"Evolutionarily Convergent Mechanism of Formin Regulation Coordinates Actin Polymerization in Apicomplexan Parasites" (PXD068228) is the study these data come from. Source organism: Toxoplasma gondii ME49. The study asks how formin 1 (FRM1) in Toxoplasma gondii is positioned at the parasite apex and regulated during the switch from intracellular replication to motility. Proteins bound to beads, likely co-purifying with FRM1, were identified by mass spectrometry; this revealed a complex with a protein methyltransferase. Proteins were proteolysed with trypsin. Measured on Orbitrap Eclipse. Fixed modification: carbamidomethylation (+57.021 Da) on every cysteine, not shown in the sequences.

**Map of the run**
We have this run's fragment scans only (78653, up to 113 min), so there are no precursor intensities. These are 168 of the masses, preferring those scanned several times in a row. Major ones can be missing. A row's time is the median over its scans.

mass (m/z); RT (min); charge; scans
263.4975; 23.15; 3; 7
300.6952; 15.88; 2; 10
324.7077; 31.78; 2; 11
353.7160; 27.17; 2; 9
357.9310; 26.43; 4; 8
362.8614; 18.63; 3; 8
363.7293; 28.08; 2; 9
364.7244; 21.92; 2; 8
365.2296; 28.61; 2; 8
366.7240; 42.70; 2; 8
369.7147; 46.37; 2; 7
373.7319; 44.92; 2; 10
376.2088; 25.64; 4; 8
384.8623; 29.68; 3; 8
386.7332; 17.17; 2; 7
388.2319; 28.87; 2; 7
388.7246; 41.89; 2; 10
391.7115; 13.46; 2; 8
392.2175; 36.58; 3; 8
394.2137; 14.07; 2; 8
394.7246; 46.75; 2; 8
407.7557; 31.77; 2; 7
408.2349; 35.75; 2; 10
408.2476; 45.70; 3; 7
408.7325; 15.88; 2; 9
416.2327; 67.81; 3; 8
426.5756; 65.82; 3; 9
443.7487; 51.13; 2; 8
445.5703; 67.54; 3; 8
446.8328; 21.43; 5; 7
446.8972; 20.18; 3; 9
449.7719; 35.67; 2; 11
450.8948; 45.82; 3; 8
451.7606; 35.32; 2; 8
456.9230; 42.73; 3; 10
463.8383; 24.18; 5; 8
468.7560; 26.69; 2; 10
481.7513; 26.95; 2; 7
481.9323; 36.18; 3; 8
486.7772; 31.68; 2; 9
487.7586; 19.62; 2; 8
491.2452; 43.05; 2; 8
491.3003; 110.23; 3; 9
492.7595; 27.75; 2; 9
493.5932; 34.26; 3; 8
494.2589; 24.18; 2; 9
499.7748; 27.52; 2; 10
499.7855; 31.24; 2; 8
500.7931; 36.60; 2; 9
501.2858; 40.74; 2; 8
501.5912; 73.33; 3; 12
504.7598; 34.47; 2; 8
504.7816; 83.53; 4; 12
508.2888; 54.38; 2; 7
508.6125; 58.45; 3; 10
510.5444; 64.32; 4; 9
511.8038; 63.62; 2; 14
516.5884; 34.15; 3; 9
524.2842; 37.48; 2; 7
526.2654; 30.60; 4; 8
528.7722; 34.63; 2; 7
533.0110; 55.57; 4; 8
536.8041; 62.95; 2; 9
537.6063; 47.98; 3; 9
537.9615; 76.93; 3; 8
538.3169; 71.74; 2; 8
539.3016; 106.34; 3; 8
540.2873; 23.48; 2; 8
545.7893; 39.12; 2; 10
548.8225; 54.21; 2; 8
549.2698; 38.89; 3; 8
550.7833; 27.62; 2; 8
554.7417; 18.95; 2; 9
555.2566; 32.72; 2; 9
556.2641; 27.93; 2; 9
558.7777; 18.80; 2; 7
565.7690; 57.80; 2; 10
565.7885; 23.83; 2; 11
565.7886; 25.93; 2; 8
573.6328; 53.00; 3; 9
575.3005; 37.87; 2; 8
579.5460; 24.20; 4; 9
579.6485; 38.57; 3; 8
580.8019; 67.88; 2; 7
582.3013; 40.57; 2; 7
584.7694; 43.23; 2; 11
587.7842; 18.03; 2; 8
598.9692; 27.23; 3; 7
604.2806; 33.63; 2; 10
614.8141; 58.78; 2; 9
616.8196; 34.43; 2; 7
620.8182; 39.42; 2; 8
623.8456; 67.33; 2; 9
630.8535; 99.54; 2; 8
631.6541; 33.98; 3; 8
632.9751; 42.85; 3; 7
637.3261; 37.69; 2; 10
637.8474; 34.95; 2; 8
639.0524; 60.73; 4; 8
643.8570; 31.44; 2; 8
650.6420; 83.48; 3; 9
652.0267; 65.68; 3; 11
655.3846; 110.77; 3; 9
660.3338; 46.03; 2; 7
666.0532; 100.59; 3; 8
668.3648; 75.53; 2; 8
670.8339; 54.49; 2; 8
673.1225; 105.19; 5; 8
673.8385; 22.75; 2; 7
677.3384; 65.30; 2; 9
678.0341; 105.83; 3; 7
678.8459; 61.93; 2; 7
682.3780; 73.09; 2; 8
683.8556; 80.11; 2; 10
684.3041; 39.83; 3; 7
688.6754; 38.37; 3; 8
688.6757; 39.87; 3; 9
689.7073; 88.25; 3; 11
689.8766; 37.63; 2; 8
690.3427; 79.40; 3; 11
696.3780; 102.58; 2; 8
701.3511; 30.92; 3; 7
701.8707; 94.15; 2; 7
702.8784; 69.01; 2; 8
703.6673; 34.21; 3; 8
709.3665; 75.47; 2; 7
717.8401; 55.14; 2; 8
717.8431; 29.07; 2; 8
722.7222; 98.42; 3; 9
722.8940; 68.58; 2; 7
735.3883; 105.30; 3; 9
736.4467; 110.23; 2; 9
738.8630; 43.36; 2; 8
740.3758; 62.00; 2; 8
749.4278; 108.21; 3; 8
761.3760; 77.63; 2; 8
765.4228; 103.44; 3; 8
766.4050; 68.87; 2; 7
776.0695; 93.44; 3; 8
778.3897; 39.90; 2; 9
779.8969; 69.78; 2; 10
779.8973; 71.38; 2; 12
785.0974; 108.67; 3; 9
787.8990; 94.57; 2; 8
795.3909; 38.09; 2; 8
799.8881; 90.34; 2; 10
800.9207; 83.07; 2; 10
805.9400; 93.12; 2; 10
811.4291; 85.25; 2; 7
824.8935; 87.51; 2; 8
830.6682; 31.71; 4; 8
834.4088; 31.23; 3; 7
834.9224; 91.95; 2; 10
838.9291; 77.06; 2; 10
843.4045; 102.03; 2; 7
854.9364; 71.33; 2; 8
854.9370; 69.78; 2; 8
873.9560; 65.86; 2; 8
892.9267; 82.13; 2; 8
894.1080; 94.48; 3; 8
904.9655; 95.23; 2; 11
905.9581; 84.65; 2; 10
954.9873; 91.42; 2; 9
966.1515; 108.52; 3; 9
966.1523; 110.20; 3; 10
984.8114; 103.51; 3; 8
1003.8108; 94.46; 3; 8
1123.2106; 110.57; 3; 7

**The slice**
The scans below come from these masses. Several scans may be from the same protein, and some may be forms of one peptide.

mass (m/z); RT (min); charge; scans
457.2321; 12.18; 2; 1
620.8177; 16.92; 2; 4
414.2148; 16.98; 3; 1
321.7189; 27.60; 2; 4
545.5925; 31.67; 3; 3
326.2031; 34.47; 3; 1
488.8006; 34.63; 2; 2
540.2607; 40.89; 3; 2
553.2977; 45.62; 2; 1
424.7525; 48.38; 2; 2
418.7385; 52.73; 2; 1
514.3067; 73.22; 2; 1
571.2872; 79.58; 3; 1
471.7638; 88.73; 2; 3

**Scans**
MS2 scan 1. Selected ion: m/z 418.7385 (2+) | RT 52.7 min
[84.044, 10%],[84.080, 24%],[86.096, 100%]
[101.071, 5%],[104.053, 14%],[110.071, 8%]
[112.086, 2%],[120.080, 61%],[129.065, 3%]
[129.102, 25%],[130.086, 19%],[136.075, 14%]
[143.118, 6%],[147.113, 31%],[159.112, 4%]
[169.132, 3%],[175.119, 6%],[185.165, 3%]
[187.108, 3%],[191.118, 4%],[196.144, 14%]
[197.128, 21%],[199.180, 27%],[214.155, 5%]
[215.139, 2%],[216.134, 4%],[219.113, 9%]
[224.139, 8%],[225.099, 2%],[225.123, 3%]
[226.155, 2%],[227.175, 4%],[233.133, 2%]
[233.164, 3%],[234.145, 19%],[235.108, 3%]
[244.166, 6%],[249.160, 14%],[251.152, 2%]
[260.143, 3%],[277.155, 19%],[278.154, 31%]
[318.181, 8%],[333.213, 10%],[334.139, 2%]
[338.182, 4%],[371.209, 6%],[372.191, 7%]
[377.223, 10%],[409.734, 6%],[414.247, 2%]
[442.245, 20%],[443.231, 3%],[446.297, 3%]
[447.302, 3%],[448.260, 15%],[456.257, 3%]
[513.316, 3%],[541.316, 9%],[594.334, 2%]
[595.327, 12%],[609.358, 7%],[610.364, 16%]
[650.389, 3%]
Candidate: QLFAVMK
Conf.: near certain
Ions assigned:
[84.044, 10%] (Q-NH3 immonium),[84.080, 24%] (K-NH3 immonium),[86.096, 100%] (L/I immonium)
[101.071, 5%] (a1),[104.053, 14%] (M immonium),[110.071, 8%] (none)
[112.086, 2%] (none),[120.080, 61%] (F immonium),[129.065, 3%] (none)
[129.102, 25%] (y1-H2O),[130.086, 19%] (y1-NH3),[136.075, 14%] (none)
[143.118, 6%] (none),[147.113, 31%] (y1),[159.112, 4%] (none)
[169.132, 3%] (none),[175.119, 6%] (none),[185.165, 3%] (none)
[187.108, 3%] (none),[191.118, 4%] (int FA-CO),[196.144, 14%] (none)
[197.128, 21%] (none),[199.180, 27%] (none),[214.155, 5%] (a2)
[215.139, 2%] (none),[216.134, 4%] (none),[219.113, 9%] (int FA)
[224.139, 8%] (b2-H2O),[225.099, 2%] (none),[225.123, 3%] (b2-NH3)
[226.155, 2%] (none),[227.175, 4%] (none),[233.133, 2%] (none)
[233.164, 3%] (none),[234.145, 19%] (none),[235.108, 3%] (none)
[244.166, 6%] (none),[249.160, 14%] (none),[251.152, 2%] (none)
[260.143, 3%] (y2-H2O),[277.155, 19%] (none),[278.154, 31%] (y2)
[318.181, 8%] (int FAV),[333.213, 10%] (none),[334.139, 2%] (none)
[338.182, 4%] (none),[371.209, 6%] (b3-H2O),[372.191, 7%] (b3-NH3)
[377.223, 10%] (y3),[409.734, 6%] (precursor-H2O^2+),[414.247, 2%] (none)
[442.245, 20%] (b4-H2O),[443.231, 3%] (b4-NH3),[446.297, 3%] (none)
[447.302, 3%] (none),[448.260, 15%] (y4),[456.257, 3%] (none)
[513.316, 3%] (none),[541.316, 9%] (b5-H2O),[594.334, 2%] (none)
[595.327, 12%] (y5),[609.358, 7%] (none),[610.364, 16%] (none)
[650.389, 3%] (none)

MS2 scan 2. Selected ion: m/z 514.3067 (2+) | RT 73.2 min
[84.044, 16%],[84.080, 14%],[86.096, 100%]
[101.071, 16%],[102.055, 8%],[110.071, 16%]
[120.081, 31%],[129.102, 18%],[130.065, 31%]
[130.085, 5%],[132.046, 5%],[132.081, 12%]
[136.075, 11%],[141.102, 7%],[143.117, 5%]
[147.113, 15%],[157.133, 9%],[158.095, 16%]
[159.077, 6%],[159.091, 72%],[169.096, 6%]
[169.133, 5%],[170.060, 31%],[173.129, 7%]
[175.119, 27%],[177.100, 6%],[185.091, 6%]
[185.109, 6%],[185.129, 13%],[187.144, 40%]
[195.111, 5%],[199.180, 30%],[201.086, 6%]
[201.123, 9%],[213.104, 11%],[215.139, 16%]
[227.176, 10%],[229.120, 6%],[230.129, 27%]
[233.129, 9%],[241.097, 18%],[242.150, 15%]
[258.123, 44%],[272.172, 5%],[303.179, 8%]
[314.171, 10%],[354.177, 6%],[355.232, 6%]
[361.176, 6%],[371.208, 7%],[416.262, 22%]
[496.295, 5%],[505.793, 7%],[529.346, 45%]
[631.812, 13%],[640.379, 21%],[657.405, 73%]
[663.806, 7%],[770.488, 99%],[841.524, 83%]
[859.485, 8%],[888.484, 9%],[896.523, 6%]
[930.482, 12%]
Candidate: WALQIIQR
Conf.: near certain
Ions assigned:
[84.044, 16%] (Q-NH3 immonium),[84.080, 14%] (none),[86.096, 100%] (L/I immonium)
[101.071, 16%] (Q immonium),[102.055, 8%] (none),[110.071, 16%] (none)
[120.081, 31%] (none),[129.102, 18%] (none),[130.065, 31%] (none)
[130.085, 5%] (none),[132.046, 5%] (none),[132.081, 12%] (none)
[136.075, 11%] (none),[141.102, 7%] (none),[143.117, 5%] (none)
[147.113, 15%] (none),[157.133, 9%] (int AL-CO),[158.095, 16%] (none)
[159.077, 6%] (none),[159.091, 72%] (W immonium),[169.096, 6%] (none)
[169.133, 5%] (none),[170.060, 31%] (none),[173.129, 7%] (none)
[175.119, 27%] (y1),[177.100, 6%] (none),[185.091, 6%] (none)
[185.109, 6%] (none),[185.129, 13%] (int AL),[187.144, 40%] (none)
[195.111, 5%] (none),[199.180, 30%] (int II-CO),[201.086, 6%] (none)
[201.123, 9%] (none),[213.104, 11%] (none),[215.139, 16%] (none)
[227.176, 10%] (int II),[229.120, 6%] (none),[230.129, 27%] (a2)
[233.129, 9%] (none),[241.097, 18%] (none),[242.150, 15%] (int LQ)
[258.123, 44%] (b2),[272.172, 5%] (none),[303.179, 8%] (y2)
[314.171, 10%] (none),[354.177, 6%] (none),[355.232, 6%] (int LQI)
[361.176, 6%] (none),[371.208, 7%] (b3),[416.262, 22%] (y3)
[496.295, 5%] (none),[505.793, 7%] (precursor-NH3^2+),[529.346, 45%] (y4)
[631.812, 13%] (none),[640.379, 21%] (y5-NH3),[657.405, 73%] (y5)
[663.806, 7%] (none),[770.488, 99%] (y6),[841.524, 83%] (y7)
[859.485, 8%] (none),[888.484, 9%] (none),[896.523, 6%] (none)
[930.482, 12%] (none)

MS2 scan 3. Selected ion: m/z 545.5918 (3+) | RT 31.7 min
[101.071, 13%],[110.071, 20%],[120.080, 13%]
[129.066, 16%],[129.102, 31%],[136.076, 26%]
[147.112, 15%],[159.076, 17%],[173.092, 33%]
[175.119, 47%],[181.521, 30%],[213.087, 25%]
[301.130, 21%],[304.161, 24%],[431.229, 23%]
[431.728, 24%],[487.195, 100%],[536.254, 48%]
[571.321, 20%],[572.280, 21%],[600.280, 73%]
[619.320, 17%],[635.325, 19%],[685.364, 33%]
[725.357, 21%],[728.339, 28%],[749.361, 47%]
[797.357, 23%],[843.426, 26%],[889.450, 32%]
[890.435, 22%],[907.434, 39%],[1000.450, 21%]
Candidate: HYGEIQSANVM(ox)VDR
Conf.: near certain
Ions assigned:
[101.071, 13%] (Q immonium),[110.071, 20%] (H immonium),[120.080, 13%] (none)
[129.066, 16%] (none),[129.102, 31%] (none),[136.076, 26%] (Y immonium)
[147.112, 15%] (none),[159.076, 17%] (int SA),[173.092, 33%] (none)
[175.119, 47%] (y1),[181.521, 30%] (none),[213.087, 25%] (none)
[301.130, 21%] (b2),[304.161, 24%] (none),[431.229, 23%] (none)
[431.728, 24%] (none),[487.195, 100%] (b4),[536.254, 48%] (y4)
[571.321, 20%] (y5-CH4SO),[572.280, 21%] (none),[600.280, 73%] (b5)
[619.320, 17%] (none),[635.325, 19%] (y5),[685.364, 33%] (y6-CH4SO)
[725.357, 21%] (none),[728.339, 28%] (b6),[749.361, 47%] (y6)
[797.357, 23%] (b7-H2O),[843.426, 26%] (none),[889.450, 32%] (none)
[890.435, 22%] (none),[907.434, 39%] (y8),[1000.450, 21%] (b9)

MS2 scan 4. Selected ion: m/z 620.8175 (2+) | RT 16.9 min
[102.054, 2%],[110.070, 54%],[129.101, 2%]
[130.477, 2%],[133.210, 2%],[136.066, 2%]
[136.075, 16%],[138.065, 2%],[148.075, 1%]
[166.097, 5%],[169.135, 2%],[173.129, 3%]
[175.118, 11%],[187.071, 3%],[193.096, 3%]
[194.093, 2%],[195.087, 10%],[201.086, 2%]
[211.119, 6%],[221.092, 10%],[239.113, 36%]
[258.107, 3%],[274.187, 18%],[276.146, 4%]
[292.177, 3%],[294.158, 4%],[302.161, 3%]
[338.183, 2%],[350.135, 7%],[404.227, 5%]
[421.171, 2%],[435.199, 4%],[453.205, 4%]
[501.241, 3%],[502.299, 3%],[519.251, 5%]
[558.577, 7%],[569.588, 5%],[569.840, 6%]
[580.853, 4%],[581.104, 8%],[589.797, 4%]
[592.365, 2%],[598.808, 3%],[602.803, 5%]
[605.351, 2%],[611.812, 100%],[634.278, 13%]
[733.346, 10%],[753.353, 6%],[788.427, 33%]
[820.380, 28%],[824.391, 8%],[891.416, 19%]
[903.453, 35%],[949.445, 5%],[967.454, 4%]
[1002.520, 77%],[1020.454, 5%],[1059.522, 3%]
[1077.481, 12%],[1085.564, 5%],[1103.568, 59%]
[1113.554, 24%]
Candidate: HTVDGTQVEVR
Conf.: near certain
Ions assigned:
[102.054, 2%] (E immonium),[110.070, 54%] (H immonium),[129.101, 2%] (none)
[130.477, 2%] (none),[133.210, 2%] (none),[136.066, 2%] (none)
[136.075, 16%] (none),[138.065, 2%] (none),[148.075, 1%] (none)
[166.097, 5%] (none),[169.135, 2%] (none),[173.129, 3%] (none)
[175.118, 11%] (y1),[187.071, 3%] (none),[193.096, 3%] (none)
[194.093, 2%] (none),[195.087, 10%] (none),[201.086, 2%] (none)
[211.119, 6%] (a2),[221.092, 10%] (none),[239.113, 36%] (b2)
[258.107, 3%] (none),[274.187, 18%] (y2),[276.146, 4%] (none)
[292.177, 3%] (none),[294.158, 4%] (none),[302.161, 3%] (none)
[338.183, 2%] (b3),[350.135, 7%] (none),[404.227, 5%] (none)
[421.171, 2%] (none),[435.199, 4%] (b4-H2O),[453.205, 4%] (b4)
[501.241, 3%] (none),[502.299, 3%] (y4),[519.251, 5%] (none)
[558.577, 7%] (none),[569.588, 5%] (none),[569.840, 6%] (none)
[580.853, 4%] (none),[581.104, 8%] (none),[589.797, 4%] (none)
[592.365, 2%] (none),[598.808, 3%] (none),[602.803, 5%] (none)
[605.351, 2%] (none),[611.812, 100%] (precursor-H2O^2+),[634.278, 13%] (none)
[733.346, 10%] (none),[753.353, 6%] (none),[788.427, 33%] (y7)
[820.380, 28%] (none),[824.391, 8%] (none),[891.416, 19%] (none)
[903.453, 35%] (y8),[949.445, 5%] (b9-H2O),[967.454, 4%] (b9)
[1002.520, 77%] (y9),[1020.454, 5%] (none),[1059.522, 3%] (none)
[1077.481, 12%] (none),[1085.564, 5%] (y10-H2O),[1103.568, 59%] (y10)
[1113.554, 24%] (none)
Apparently also in the isolation window: YGEASVDDTQR, 2+, precursor 620.78. Ions: b2 221.092, b3 350.135, y3 404.227, b4 421.171, y4 519.251, y5 634.278, y6 733.346, y7 820.380, y8 891.416, y9 1020.454, y10 1077.481

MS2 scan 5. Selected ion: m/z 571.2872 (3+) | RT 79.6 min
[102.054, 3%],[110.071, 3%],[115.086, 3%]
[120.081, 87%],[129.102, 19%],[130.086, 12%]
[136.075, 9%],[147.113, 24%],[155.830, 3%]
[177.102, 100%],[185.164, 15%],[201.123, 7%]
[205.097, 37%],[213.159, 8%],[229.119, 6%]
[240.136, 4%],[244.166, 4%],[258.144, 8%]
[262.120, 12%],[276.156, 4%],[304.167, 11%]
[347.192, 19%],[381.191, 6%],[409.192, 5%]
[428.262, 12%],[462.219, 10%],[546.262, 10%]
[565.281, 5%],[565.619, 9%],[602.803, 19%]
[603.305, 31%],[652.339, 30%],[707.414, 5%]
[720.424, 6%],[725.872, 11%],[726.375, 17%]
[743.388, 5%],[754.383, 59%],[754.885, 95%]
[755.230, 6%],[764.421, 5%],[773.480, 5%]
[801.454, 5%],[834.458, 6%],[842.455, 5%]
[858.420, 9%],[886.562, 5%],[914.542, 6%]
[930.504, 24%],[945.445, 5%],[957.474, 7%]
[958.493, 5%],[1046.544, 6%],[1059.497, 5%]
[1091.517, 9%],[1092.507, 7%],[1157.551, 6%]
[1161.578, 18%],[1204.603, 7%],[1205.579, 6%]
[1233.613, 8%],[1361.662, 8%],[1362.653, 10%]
Candidate: GFGFVIFRNPDDAEK
Conf.: near certain
Ions assigned:
[102.054, 3%] (E immonium),[110.071, 3%] (none),[115.086, 3%] (none)
[120.081, 87%] (F immonium),[129.102, 19%] (y1-H2O),[130.086, 12%] (y1-NH3)
[136.075, 9%] (none),[147.113, 24%] (y1),[155.830, 3%] (none)
[177.102, 100%] (a2),[185.164, 15%] (int VI-CO),[201.123, 7%] (none)
[205.097, 37%] (b2),[213.159, 8%] (int VI),[229.119, 6%] (none)
[240.136, 4%] (none),[244.166, 4%] (none),[258.144, 8%] (y2-H2O)
[262.120, 12%] (b3),[276.156, 4%] (y2),[304.167, 11%] (int GFV)
[347.192, 19%] (y3),[381.191, 6%] (a4),[409.192, 5%] (b4)
[428.262, 12%] (none),[462.219, 10%] (y4),[546.262, 10%] (y9^2+)
[565.281, 5%] (precursor-H2O^3+),[565.619, 9%] (precursor-NH3^3+),[602.803, 19%] (y10^2+)
[603.305, 31%] (none),[652.339, 30%] (y11^2+),[707.414, 5%] (none)
[720.424, 6%] (none),[725.872, 11%] (y12^2+),[726.375, 17%] (y12^2+ isotope)
[743.388, 5%] (none),[754.383, 59%] (y13^2+),[754.885, 95%] (y13^2+ isotope)
[755.230, 6%] (none),[764.421, 5%] (none),[773.480, 5%] (none)
[801.454, 5%] (none),[834.458, 6%] (none),[842.455, 5%] (none)
[858.420, 9%] (none),[886.562, 5%] (none),[914.542, 6%] (none)
[930.504, 24%] (none),[945.445, 5%] (none),[957.474, 7%] (none)
[958.493, 5%] (none),[1046.544, 6%] (none),[1059.497, 5%] (none)
[1091.517, 9%] (y9),[1092.507, 7%] (none),[1157.551, 6%] (none)
[1161.578, 18%] (none),[1204.603, 7%] (y10),[1205.579, 6%] (none)
[1233.613, 8%] (b11-NH3),[1361.662, 8%] (none),[1362.653, 10%] (none)

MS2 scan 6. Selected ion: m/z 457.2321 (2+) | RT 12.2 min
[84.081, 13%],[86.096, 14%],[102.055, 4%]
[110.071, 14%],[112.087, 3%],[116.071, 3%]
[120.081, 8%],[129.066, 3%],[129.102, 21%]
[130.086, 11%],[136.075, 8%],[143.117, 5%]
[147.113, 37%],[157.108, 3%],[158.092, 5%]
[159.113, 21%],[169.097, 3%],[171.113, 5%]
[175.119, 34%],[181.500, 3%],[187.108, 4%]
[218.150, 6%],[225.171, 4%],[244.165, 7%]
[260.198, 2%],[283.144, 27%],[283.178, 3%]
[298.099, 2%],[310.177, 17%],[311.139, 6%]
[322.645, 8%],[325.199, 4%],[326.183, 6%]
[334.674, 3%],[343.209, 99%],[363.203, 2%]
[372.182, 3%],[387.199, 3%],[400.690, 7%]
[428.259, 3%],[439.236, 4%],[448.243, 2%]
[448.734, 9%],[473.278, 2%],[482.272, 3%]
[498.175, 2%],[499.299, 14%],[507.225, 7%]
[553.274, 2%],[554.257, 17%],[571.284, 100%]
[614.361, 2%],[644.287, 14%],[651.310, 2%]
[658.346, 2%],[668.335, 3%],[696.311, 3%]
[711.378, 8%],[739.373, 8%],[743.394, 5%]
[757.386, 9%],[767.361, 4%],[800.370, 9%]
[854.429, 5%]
Candidate: LGVHCEAK
Conf.: near certain
Ions assigned:
[84.081, 13%] (K-NH3 immonium),[86.096, 14%] (L/I immonium),[102.055, 4%] (E immonium)
[110.071, 14%] (H immonium),[112.087, 3%] (none),[116.071, 3%] (none)
[120.081, 8%] (none),[129.066, 3%] (none),[129.102, 21%] (y1-H2O)
[130.086, 11%] (y1-NH3),[136.075, 8%] (none),[143.117, 5%] (a2)
[147.113, 37%] (y1),[157.108, 3%] (none),[158.092, 5%] (none)
[159.113, 21%] (none),[169.097, 3%] (none),[171.113, 5%] (b2)
[175.119, 34%] (none),[181.500, 3%] (none),[187.108, 4%] (none)
[218.150, 6%] (y2),[225.171, 4%] (none),[244.165, 7%] (none)
[260.198, 2%] (none),[283.144, 27%] (none),[283.178, 3%] (none)
[298.099, 2%] (none),[310.177, 17%] (none),[311.139, 6%] (none)
[322.645, 8%] (y5^2+),[325.199, 4%] (none),[326.183, 6%] (none)
[334.674, 3%] (none),[343.209, 99%] (none),[363.203, 2%] (none)
[372.182, 3%] (y6^2+),[387.199, 3%] (none),[400.690, 7%] (y7^2+)
[428.259, 3%] (none),[439.236, 4%] (none),[448.243, 2%] (none)
[448.734, 9%] (none),[473.278, 2%] (none),[482.272, 3%] (none)
[498.175, 2%] (int HCEA),[499.299, 14%] (none),[507.225, 7%] (y4)
[553.274, 2%] (none),[554.257, 17%] (none),[571.284, 100%] (none)
[614.361, 2%] (none),[644.287, 14%] (y5),[651.310, 2%] (none)
[658.346, 2%] (none),[668.335, 3%] (none),[696.311, 3%] (b6)
[711.378, 8%] (none),[739.373, 8%] (none),[743.394, 5%] (none)
[757.386, 9%] (none),[767.361, 4%] (b7),[800.370, 9%] (y7)
[854.429, 5%] (none)
Apparently also in the isolation window: RLGEDPAR, 2+, precursor 457.25. Ions: y1 175.119, y3 343.209, b5 571.284, b6 668.335, b7 739.373, y7 757.386

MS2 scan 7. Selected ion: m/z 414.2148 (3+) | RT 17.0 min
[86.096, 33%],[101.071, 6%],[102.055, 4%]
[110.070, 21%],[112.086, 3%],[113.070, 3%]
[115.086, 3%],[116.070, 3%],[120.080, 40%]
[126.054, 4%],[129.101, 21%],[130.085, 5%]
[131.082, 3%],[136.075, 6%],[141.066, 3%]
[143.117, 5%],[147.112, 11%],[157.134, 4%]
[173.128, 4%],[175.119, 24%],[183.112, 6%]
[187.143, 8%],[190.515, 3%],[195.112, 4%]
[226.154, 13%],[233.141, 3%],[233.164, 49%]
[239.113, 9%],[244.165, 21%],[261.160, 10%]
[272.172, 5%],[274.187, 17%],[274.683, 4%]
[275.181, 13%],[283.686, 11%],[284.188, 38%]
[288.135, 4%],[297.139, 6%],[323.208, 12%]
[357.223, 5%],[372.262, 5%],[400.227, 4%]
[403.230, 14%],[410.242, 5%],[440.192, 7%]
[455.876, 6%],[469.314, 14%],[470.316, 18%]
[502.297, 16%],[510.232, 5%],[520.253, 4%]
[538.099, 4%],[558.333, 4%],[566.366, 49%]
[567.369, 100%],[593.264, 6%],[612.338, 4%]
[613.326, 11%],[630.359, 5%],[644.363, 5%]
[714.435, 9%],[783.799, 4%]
Same neutral mass as scan 4, in a different charge state and at about the same time. The peaks in common include that scan's b2, y1, y2 and y4.
Candidate: HTVDGTQVEVR
Conf.: near certain
Ions assigned:
[86.096, 33%] (none),[101.071, 6%] (Q immonium),[102.055, 4%] (E immonium)
[110.070, 21%] (H immonium),[112.086, 3%] (R-NH3 immonium),[113.070, 3%] (none)
[115.086, 3%] (none),[116.070, 3%] (none),[120.080, 40%] (none)
[126.054, 4%] (none),[129.101, 21%] (none),[130.085, 5%] (none)
[131.082, 3%] (none),[136.075, 6%] (none),[141.066, 3%] (none)
[143.117, 5%] (none),[147.112, 11%] (none),[157.134, 4%] (none)
[173.128, 4%] (none),[175.119, 24%] (y1),[183.112, 6%] (none)
[187.143, 8%] (none),[190.515, 3%] (none),[195.112, 4%] (none)
[226.154, 13%] (none),[233.141, 3%] (none),[233.164, 49%] (none)
[239.113, 9%] (b2),[244.165, 21%] (none),[261.160, 10%] (none)
[272.172, 5%] (none),[274.187, 17%] (y2),[274.683, 4%] (none)
[275.181, 13%] (none),[283.686, 11%] (none),[284.188, 38%] (none)
[288.135, 4%] (none),[297.139, 6%] (b6-H2O^2+),[323.208, 12%] (none)
[357.223, 5%] (none),[372.262, 5%] (none),[400.227, 4%] (none)
[403.230, 14%] (y3),[410.242, 5%] (none),[440.192, 7%] (none)
[455.876, 6%] (none),[469.314, 14%] (none),[470.316, 18%] (none)
[502.297, 16%] (y4),[510.232, 5%] (b5),[520.253, 4%] (none)
[538.099, 4%] (none),[558.333, 4%] (none),[566.366, 49%] (none)
[567.369, 100%] (none),[593.264, 6%] (b6-H2O),[612.338, 4%] (y5-H2O)
[613.326, 11%] (y5-NH3),[630.359, 5%] (y5),[644.363, 5%] (none)
[714.435, 9%] (none),[783.799, 4%] (none)

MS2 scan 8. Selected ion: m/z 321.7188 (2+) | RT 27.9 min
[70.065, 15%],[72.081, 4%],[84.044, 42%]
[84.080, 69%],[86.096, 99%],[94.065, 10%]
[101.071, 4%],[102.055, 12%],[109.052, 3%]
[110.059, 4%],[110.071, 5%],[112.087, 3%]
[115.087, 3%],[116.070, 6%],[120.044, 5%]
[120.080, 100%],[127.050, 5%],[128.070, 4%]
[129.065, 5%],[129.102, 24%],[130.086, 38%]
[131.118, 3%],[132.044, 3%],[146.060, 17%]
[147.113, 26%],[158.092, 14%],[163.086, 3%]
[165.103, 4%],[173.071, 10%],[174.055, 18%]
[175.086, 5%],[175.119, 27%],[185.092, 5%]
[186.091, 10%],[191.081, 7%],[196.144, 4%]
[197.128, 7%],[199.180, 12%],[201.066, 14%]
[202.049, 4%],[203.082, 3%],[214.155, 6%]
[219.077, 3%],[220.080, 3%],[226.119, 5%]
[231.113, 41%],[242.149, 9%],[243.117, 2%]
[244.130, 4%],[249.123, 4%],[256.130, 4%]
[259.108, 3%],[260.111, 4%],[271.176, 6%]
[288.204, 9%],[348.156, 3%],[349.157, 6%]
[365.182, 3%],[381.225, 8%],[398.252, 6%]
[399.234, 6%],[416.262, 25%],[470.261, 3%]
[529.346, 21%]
Candidate: not identified

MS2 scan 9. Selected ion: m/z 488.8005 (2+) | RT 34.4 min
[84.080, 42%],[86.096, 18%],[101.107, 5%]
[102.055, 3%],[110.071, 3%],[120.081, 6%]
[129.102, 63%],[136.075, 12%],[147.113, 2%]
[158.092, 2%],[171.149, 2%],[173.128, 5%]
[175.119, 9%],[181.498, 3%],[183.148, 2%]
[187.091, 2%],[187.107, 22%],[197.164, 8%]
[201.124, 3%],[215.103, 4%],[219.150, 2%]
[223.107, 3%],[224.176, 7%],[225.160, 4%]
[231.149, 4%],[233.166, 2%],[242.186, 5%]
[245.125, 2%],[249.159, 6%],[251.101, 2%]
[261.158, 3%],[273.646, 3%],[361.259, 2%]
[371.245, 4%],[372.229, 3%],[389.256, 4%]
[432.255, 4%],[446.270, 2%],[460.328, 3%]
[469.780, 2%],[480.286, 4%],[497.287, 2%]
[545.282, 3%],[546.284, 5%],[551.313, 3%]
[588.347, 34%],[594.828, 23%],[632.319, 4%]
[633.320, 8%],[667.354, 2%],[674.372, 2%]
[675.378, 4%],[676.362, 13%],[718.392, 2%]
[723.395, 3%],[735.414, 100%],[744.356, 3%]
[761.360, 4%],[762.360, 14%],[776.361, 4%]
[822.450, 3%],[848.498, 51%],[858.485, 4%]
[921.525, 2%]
Candidate: KLFVGGLSR
Conf.: near certain
Ions assigned:
[84.080, 42%] (K-NH3 immonium),[86.096, 18%] (L/I immonium),[101.107, 5%] (a1)
[102.055, 3%] (none),[110.071, 3%] (none),[120.081, 6%] (F immonium)
[129.102, 63%] (none),[136.075, 12%] (none),[147.113, 2%] (none)
[158.092, 2%] (y1-NH3),[171.149, 2%] (none),[173.128, 5%] (int LS-CO)
[175.119, 9%] (y1),[181.498, 3%] (none),[183.148, 2%] (none)
[187.091, 2%] (none),[187.107, 22%] (none),[197.164, 8%] (none)
[201.124, 3%] (int LS),[215.103, 4%] (none),[219.150, 2%] (none)
[223.107, 3%] (none),[224.176, 7%] (b2-H2O),[225.160, 4%] (b2-NH3)
[231.149, 4%] (none),[233.166, 2%] (int LF-CO),[242.186, 5%] (b2)
[245.125, 2%] (y2-NH3),[249.159, 6%] (none),[251.101, 2%] (none)
[261.158, 3%] (int LF),[273.646, 3%] (none),[361.259, 2%] (a3)
[371.245, 4%] (b3-H2O),[372.229, 3%] (b3-NH3),[389.256, 4%] (b3)
[432.255, 4%] (y4),[446.270, 2%] (none),[460.328, 3%] (none)
[469.780, 2%] (none),[480.286, 4%] (precursor-NH3^2+),[497.287, 2%] (none)
[545.282, 3%] (none),[546.284, 5%] (none),[551.313, 3%] (none)
[588.347, 34%] (y6),[594.828, 23%] (none),[632.319, 4%] (none)
[633.320, 8%] (none),[667.354, 2%] (none),[674.372, 2%] (none)
[675.378, 4%] (none),[676.362, 13%] (none),[718.392, 2%] (y7-NH3)
[723.395, 3%] (none),[735.414, 100%] (y7),[744.356, 3%] (none)
[761.360, 4%] (none),[762.360, 14%] (none),[776.361, 4%] (none)
[822.450, 3%] (none),[848.498, 51%] (y8),[858.485, 4%] (none)
[921.525, 2%] (none)

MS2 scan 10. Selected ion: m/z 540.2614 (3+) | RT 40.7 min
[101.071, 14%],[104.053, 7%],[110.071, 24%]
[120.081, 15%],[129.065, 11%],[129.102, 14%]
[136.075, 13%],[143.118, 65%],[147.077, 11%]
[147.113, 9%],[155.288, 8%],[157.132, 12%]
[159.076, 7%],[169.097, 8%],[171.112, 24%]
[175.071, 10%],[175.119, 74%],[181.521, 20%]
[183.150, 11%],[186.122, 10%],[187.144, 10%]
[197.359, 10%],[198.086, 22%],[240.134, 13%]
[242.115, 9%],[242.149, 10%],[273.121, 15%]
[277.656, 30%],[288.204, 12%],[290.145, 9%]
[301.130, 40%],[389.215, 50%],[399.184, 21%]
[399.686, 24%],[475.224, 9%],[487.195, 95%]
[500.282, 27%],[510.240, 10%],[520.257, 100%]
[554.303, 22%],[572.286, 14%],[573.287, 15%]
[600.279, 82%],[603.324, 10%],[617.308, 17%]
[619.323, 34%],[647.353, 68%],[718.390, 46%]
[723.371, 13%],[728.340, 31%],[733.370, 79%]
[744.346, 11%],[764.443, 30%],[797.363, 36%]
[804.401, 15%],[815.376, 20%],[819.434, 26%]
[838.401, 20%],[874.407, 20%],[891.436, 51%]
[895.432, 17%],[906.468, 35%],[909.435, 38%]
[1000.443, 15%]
Compared with scan 3, the neutral mass is about 15.99 Da lighter. The peaks in common include that scan's b2, b4, b5, b6, b9 and y1. Moved by the same mass: scan 3's y4 to 520.257, y5 to 619.323, y6 to 733.370, y8 to 891.436.
Candidate: HYGEIQSANVMVDR
Conf.: near certain
Ions assigned:
[101.071, 14%] (Q immonium),[104.053, 7%] (M immonium),[110.071, 24%] (H immonium)
[120.081, 15%] (none),[129.065, 11%] (none),[129.102, 14%] (none)
[136.075, 13%] (Y immonium),[143.118, 65%] (none),[147.077, 11%] (none)
[147.113, 9%] (none),[155.288, 8%] (none),[157.132, 12%] (none)
[159.076, 7%] (int SA),[169.097, 8%] (none),[171.112, 24%] (none)
[175.071, 10%] (none),[175.119, 74%] (y1),[181.521, 20%] (none)
[183.150, 11%] (none),[186.122, 10%] (none),[187.144, 10%] (none)
[197.359, 10%] (none),[198.086, 22%] (none),[240.134, 13%] (none)
[242.115, 9%] (none),[242.149, 10%] (int IQ),[273.121, 15%] (y2-NH3)
[277.656, 30%] (none),[288.204, 12%] (none),[290.145, 9%] (y2)
[301.130, 40%] (b2),[389.215, 50%] (y3),[399.184, 21%] (b7-H2O^2+)
[399.686, 24%] (none),[475.224, 9%] (none),[487.195, 95%] (b4)
[500.282, 27%] (none),[510.240, 10%] (none),[520.257, 100%] (y4)
[554.303, 22%] (none),[572.286, 14%] (a5),[573.287, 15%] (none)
[600.279, 82%] (b5),[603.324, 10%] (none),[617.308, 17%] (none)
[619.323, 34%] (y5),[647.353, 68%] (none),[718.390, 46%] (none)
[723.371, 13%] (none),[728.340, 31%] (b6),[733.370, 79%] (y6)
[744.346, 11%] (none),[764.443, 30%] (none),[797.363, 36%] (b7-H2O)
[804.401, 15%] (y7),[815.376, 20%] (b7),[819.434, 26%] (none)
[838.401, 20%] (none),[874.407, 20%] (y8-NH3),[891.436, 51%] (y8)
[895.432, 17%] (none),[906.468, 35%] (none),[909.435, 38%] (none)
[1000.443, 15%] (b9)

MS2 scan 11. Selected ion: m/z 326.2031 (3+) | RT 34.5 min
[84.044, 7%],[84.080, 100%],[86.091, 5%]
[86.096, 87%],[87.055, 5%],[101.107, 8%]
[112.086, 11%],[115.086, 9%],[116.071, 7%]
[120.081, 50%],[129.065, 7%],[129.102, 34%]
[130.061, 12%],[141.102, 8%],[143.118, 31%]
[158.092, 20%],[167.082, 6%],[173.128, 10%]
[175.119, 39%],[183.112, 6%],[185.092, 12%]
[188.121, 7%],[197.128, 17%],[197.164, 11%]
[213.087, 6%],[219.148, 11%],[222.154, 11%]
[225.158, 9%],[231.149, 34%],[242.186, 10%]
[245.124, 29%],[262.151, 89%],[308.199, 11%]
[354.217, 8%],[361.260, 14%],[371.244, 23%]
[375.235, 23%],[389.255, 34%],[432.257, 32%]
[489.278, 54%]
The same neutral mass as scan 9, in a different charge state and at about the same time. Shared peaks include that scan's b2, b3, y1 and y4.
Candidate: KLFVGGLSR
Conf.: near certain
Ions assigned:
[84.044, 7%] (none),[84.080, 100%] (K-NH3 immonium),[86.091, 5%] (none)
[86.096, 87%] (L/I immonium),[87.055, 5%] (none),[101.107, 8%] (a1)
[112.086, 11%] (R-NH3 immonium),[115.086, 9%] (none),[116.071, 7%] (none)
[120.081, 50%] (F immonium),[129.065, 7%] (none),[129.102, 34%] (none)
[130.061, 12%] (none),[141.102, 8%] (none),[143.118, 31%] (none)
[158.092, 20%] (y1-NH3),[167.082, 6%] (none),[173.128, 10%] (none)
[175.119, 39%] (y1),[183.112, 6%] (none),[185.092, 12%] (none)
[188.121, 7%] (y3^2+),[197.128, 17%] (none),[197.164, 11%] (none)
[213.087, 6%] (none),[219.148, 11%] (none),[222.154, 11%] (none)
[225.158, 9%] (b2-NH3),[231.149, 34%] (none),[242.186, 10%] (b2)
[245.124, 29%] (y2-NH3),[262.151, 89%] (y2),[308.199, 11%] (none)
[354.217, 8%] (none),[361.260, 14%] (a3),[371.244, 23%] (b3-H2O)
[375.235, 23%] (y3),[389.255, 34%] (b3),[432.257, 32%] (y4)
[489.278, 54%] (y5)

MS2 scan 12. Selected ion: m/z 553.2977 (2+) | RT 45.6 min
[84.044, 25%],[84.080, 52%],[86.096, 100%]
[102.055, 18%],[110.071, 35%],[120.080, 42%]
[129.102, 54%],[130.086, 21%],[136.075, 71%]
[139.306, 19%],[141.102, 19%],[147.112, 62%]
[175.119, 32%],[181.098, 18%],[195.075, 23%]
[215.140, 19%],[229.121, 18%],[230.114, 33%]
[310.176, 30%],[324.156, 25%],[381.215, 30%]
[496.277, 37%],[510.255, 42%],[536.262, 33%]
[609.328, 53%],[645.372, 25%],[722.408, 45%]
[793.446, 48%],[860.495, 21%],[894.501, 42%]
Candidate: NPTALVEAYK
Conf.: near certain
Ions assigned:
[84.044, 25%] (E-H2O immonium),[84.080, 52%] (K-NH3 immonium),[86.096, 100%] (L/I immonium)
[102.055, 18%] (E immonium),[110.071, 35%] (none),[120.080, 42%] (none)
[129.102, 54%] (y1-H2O),[130.086, 21%] (y1-NH3),[136.075, 71%] (Y immonium)
[139.306, 19%] (none),[141.102, 19%] (none),[147.112, 62%] (y1)
[175.119, 32%] (none),[181.098, 18%] (none),[195.075, 23%] (b2-NH3)
[215.140, 19%] (none),[229.121, 18%] (none),[230.114, 33%] (none)
[310.176, 30%] (y2),[324.156, 25%] (none),[381.215, 30%] (y3)
[496.277, 37%] (y9^2+),[510.255, 42%] (y4),[536.262, 33%] (none)
[609.328, 53%] (y5),[645.372, 25%] (none),[722.408, 45%] (y6)
[793.446, 48%] (y7),[860.495, 21%] (none),[894.501, 42%] (y8)

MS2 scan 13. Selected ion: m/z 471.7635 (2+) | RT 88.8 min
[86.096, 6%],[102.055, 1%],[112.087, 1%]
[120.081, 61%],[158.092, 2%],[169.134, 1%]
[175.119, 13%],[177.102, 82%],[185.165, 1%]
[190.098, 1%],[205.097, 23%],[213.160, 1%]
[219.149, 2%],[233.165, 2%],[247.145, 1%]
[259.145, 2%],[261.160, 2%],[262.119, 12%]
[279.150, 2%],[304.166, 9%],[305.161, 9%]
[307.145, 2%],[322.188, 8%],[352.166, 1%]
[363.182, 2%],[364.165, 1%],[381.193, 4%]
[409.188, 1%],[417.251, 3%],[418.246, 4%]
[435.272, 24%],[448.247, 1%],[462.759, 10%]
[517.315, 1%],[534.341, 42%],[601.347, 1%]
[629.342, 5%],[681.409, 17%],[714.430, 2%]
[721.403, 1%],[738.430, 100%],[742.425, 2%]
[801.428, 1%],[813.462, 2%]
Against scan 5, this peptide measures about 769.33 Da lighter. Recurring here: that scan's b2, b3 and b4. Moved by the same mass: that scan's y9 to 322.188 (y2 here), y10 to 435.272 (y3 here).
Candidate: GFGFVIFR
Conf.: near certain
Ions assigned:
[86.096, 6%] (L/I immonium),[102.055, 1%] (none),[112.087, 1%] (R-NH3 immonium)
[120.081, 61%] (F immonium),[158.092, 2%] (y1-NH3),[169.134, 1%] (none)
[175.119, 13%] (y1),[177.102, 82%] (a2),[185.165, 1%] (int VI-CO)
[190.098, 1%] (none),[205.097, 23%] (b2),[213.160, 1%] (int VI)
[219.149, 2%] (int FV-CO),[233.165, 2%] (int IF-CO),[247.145, 1%] (int FV)
[259.145, 2%] (none),[261.160, 2%] (int IF),[262.119, 12%] (b3)
[279.150, 2%] (none),[304.166, 9%] (int GFV),[305.161, 9%] (y2-NH3)
[307.145, 2%] (none),[322.188, 8%] (y2),[352.166, 1%] (int FGF)
[363.182, 2%] (none),[364.165, 1%] (none),[381.193, 4%] (a4)
[409.188, 1%] (b4),[417.251, 3%] (int GFVI),[418.246, 4%] (y3-NH3)
[435.272, 24%] (y3),[448.247, 1%] (none),[462.759, 10%] (precursor-H2O^2+)
[517.315, 1%] (y4-NH3),[534.341, 42%] (y4),[601.347, 1%] (none)
[629.342, 5%] (none),[681.409, 17%] (y5),[714.430, 2%] (none)
[721.403, 1%] (y6-NH3),[738.430, 100%] (y6),[742.425, 2%] (none)
[801.428, 1%] (none),[813.462, 2%] (none)

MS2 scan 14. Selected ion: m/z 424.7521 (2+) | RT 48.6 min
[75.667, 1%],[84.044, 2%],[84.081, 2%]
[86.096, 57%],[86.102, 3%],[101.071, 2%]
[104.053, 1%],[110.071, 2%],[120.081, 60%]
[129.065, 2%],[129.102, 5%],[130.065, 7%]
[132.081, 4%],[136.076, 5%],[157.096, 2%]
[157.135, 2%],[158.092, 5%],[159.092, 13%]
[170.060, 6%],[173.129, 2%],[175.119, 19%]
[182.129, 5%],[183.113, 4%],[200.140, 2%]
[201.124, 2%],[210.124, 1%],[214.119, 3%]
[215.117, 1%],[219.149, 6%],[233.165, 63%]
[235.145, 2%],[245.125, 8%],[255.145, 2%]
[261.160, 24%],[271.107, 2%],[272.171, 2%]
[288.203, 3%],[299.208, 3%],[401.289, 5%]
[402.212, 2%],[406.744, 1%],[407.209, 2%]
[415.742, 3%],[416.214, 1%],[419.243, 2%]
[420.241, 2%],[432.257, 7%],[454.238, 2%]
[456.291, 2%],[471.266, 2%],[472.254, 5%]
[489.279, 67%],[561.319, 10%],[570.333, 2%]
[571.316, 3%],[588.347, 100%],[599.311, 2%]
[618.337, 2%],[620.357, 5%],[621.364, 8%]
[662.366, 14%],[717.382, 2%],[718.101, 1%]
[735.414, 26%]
Compared with scan 9, the neutral mass is about 128.10 Da lighter. Shared peaks include that scan's y1, y4, y6 and y7. Moved by the same mass: that scan's b3 to 261.160 (b2 here).
Candidate: LFVGGLSR
Conf.: near certain
Ions assigned:
[75.667, 1%] (none),[84.044, 2%] (none),[84.081, 2%] (none)
[86.096, 57%] (L/I immonium),[86.102, 3%] (none),[101.071, 2%] (none)
[104.053, 1%] (none),[110.071, 2%] (none),[120.081, 60%] (F immonium)
[129.065, 2%] (none),[129.102, 5%] (int VG-CO),[130.065, 7%] (none)
[132.081, 4%] (none),[136.076, 5%] (none),[157.096, 2%] (int VG)
[157.135, 2%] (none),[158.092, 5%] (y1-NH3),[159.092, 13%] (none)
[170.060, 6%] (none),[173.129, 2%] (int LS-CO),[175.119, 19%] (y1)
[182.129, 5%] (none),[183.113, 4%] (int LS-H2O),[200.140, 2%] (none)
[201.124, 2%] (int LS),[210.124, 1%] (none),[214.119, 3%] (int VGG)
[215.117, 1%] (none),[219.149, 6%] (none),[233.165, 63%] (a2)
[235.145, 2%] (none),[245.125, 8%] (y2-NH3),[255.145, 2%] (none)
[261.160, 24%] (b2),[271.107, 2%] (none),[272.171, 2%] (none)
[288.203, 3%] (none),[299.208, 3%] (none),[401.289, 5%] (none)
[402.212, 2%] (none),[406.744, 1%] (none),[407.209, 2%] (none)
[415.742, 3%] (none),[416.214, 1%] (none),[419.243, 2%] (none)
[420.241, 2%] (none),[432.257, 7%] (y4),[454.238, 2%] (none)
[456.291, 2%] (none),[471.266, 2%] (y5-H2O),[472.254, 5%] (y5-NH3)
[489.279, 67%] (y5),[561.319, 10%] (none),[570.333, 2%] (y6-H2O)
[571.316, 3%] (y6-NH3),[588.347, 100%] (y6),[599.311, 2%] (none)
[618.337, 2%] (none),[620.357, 5%] (none),[621.364, 8%] (none)
[662.366, 14%] (none),[717.382, 2%] (none),[718.101, 1%] (none)
[735.414, 26%] (y7)

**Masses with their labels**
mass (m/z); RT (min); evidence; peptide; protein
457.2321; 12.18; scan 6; LGVHCEAK; RNA recognition motif-containing protein (S8EZL6)
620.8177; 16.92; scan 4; HTVDGTQVEVR; RNA recognition motif-containing protein (S8EZL6)
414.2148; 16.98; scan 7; HTVDGTQVEVR; RNA recognition motif-containing protein (S8EZL6)
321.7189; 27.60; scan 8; no label; -
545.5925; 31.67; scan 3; HYGEIQSANVM(ox)VDR; RNA recognition motif-containing protein (S8EZL6)
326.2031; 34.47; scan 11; KLFVGGLSR; RNA recognition motif-containing protein (S8EZL6)
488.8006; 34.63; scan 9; KLFVGGLSR; RNA recognition motif-containing protein (S8EZL6)
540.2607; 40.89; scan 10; HYGEIQSANVMVDR; RNA recognition motif-containing protein (S8EZL6)
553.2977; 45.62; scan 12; NPTALVEAYK; Importin-beta N-terminal domain-containing protein (S8G5F5)
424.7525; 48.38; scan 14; LFVGGLSR; RNA recognition motif-containing protein (S8EZL6)
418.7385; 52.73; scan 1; QLFAVMK; Importin-beta N-terminal domain-containing protein (S8G5F5)
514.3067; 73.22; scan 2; WALQIIQR; Importin-beta N-terminal domain-containing protein (S8G5F5)
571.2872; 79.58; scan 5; GFGFVIFRNPDDAEK; RNA recognition motif-containing protein (S8EZL6)
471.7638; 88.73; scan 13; GFGFVIFR; RNA recognition motif-containing protein (S8EZL6)

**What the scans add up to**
- Scans 1, 2 and 12: 3 peptides of Importin-beta N-terminal domain-containing protein (TGME49_223540, S8G5F5). These scans cover residues 286-293, 543-552 and 598-604 of its 1095 residues.
- Scans 3, 4, 5, 6, 7, 9, 10, 11, 13 and 14: 7 peptides of RNA recognition motif-containing protein (TGME49_264610, S8EZL6). These scans cover residues 124-132, 185-195, 238-251, 258-272 and 280-287 of its 430 residues.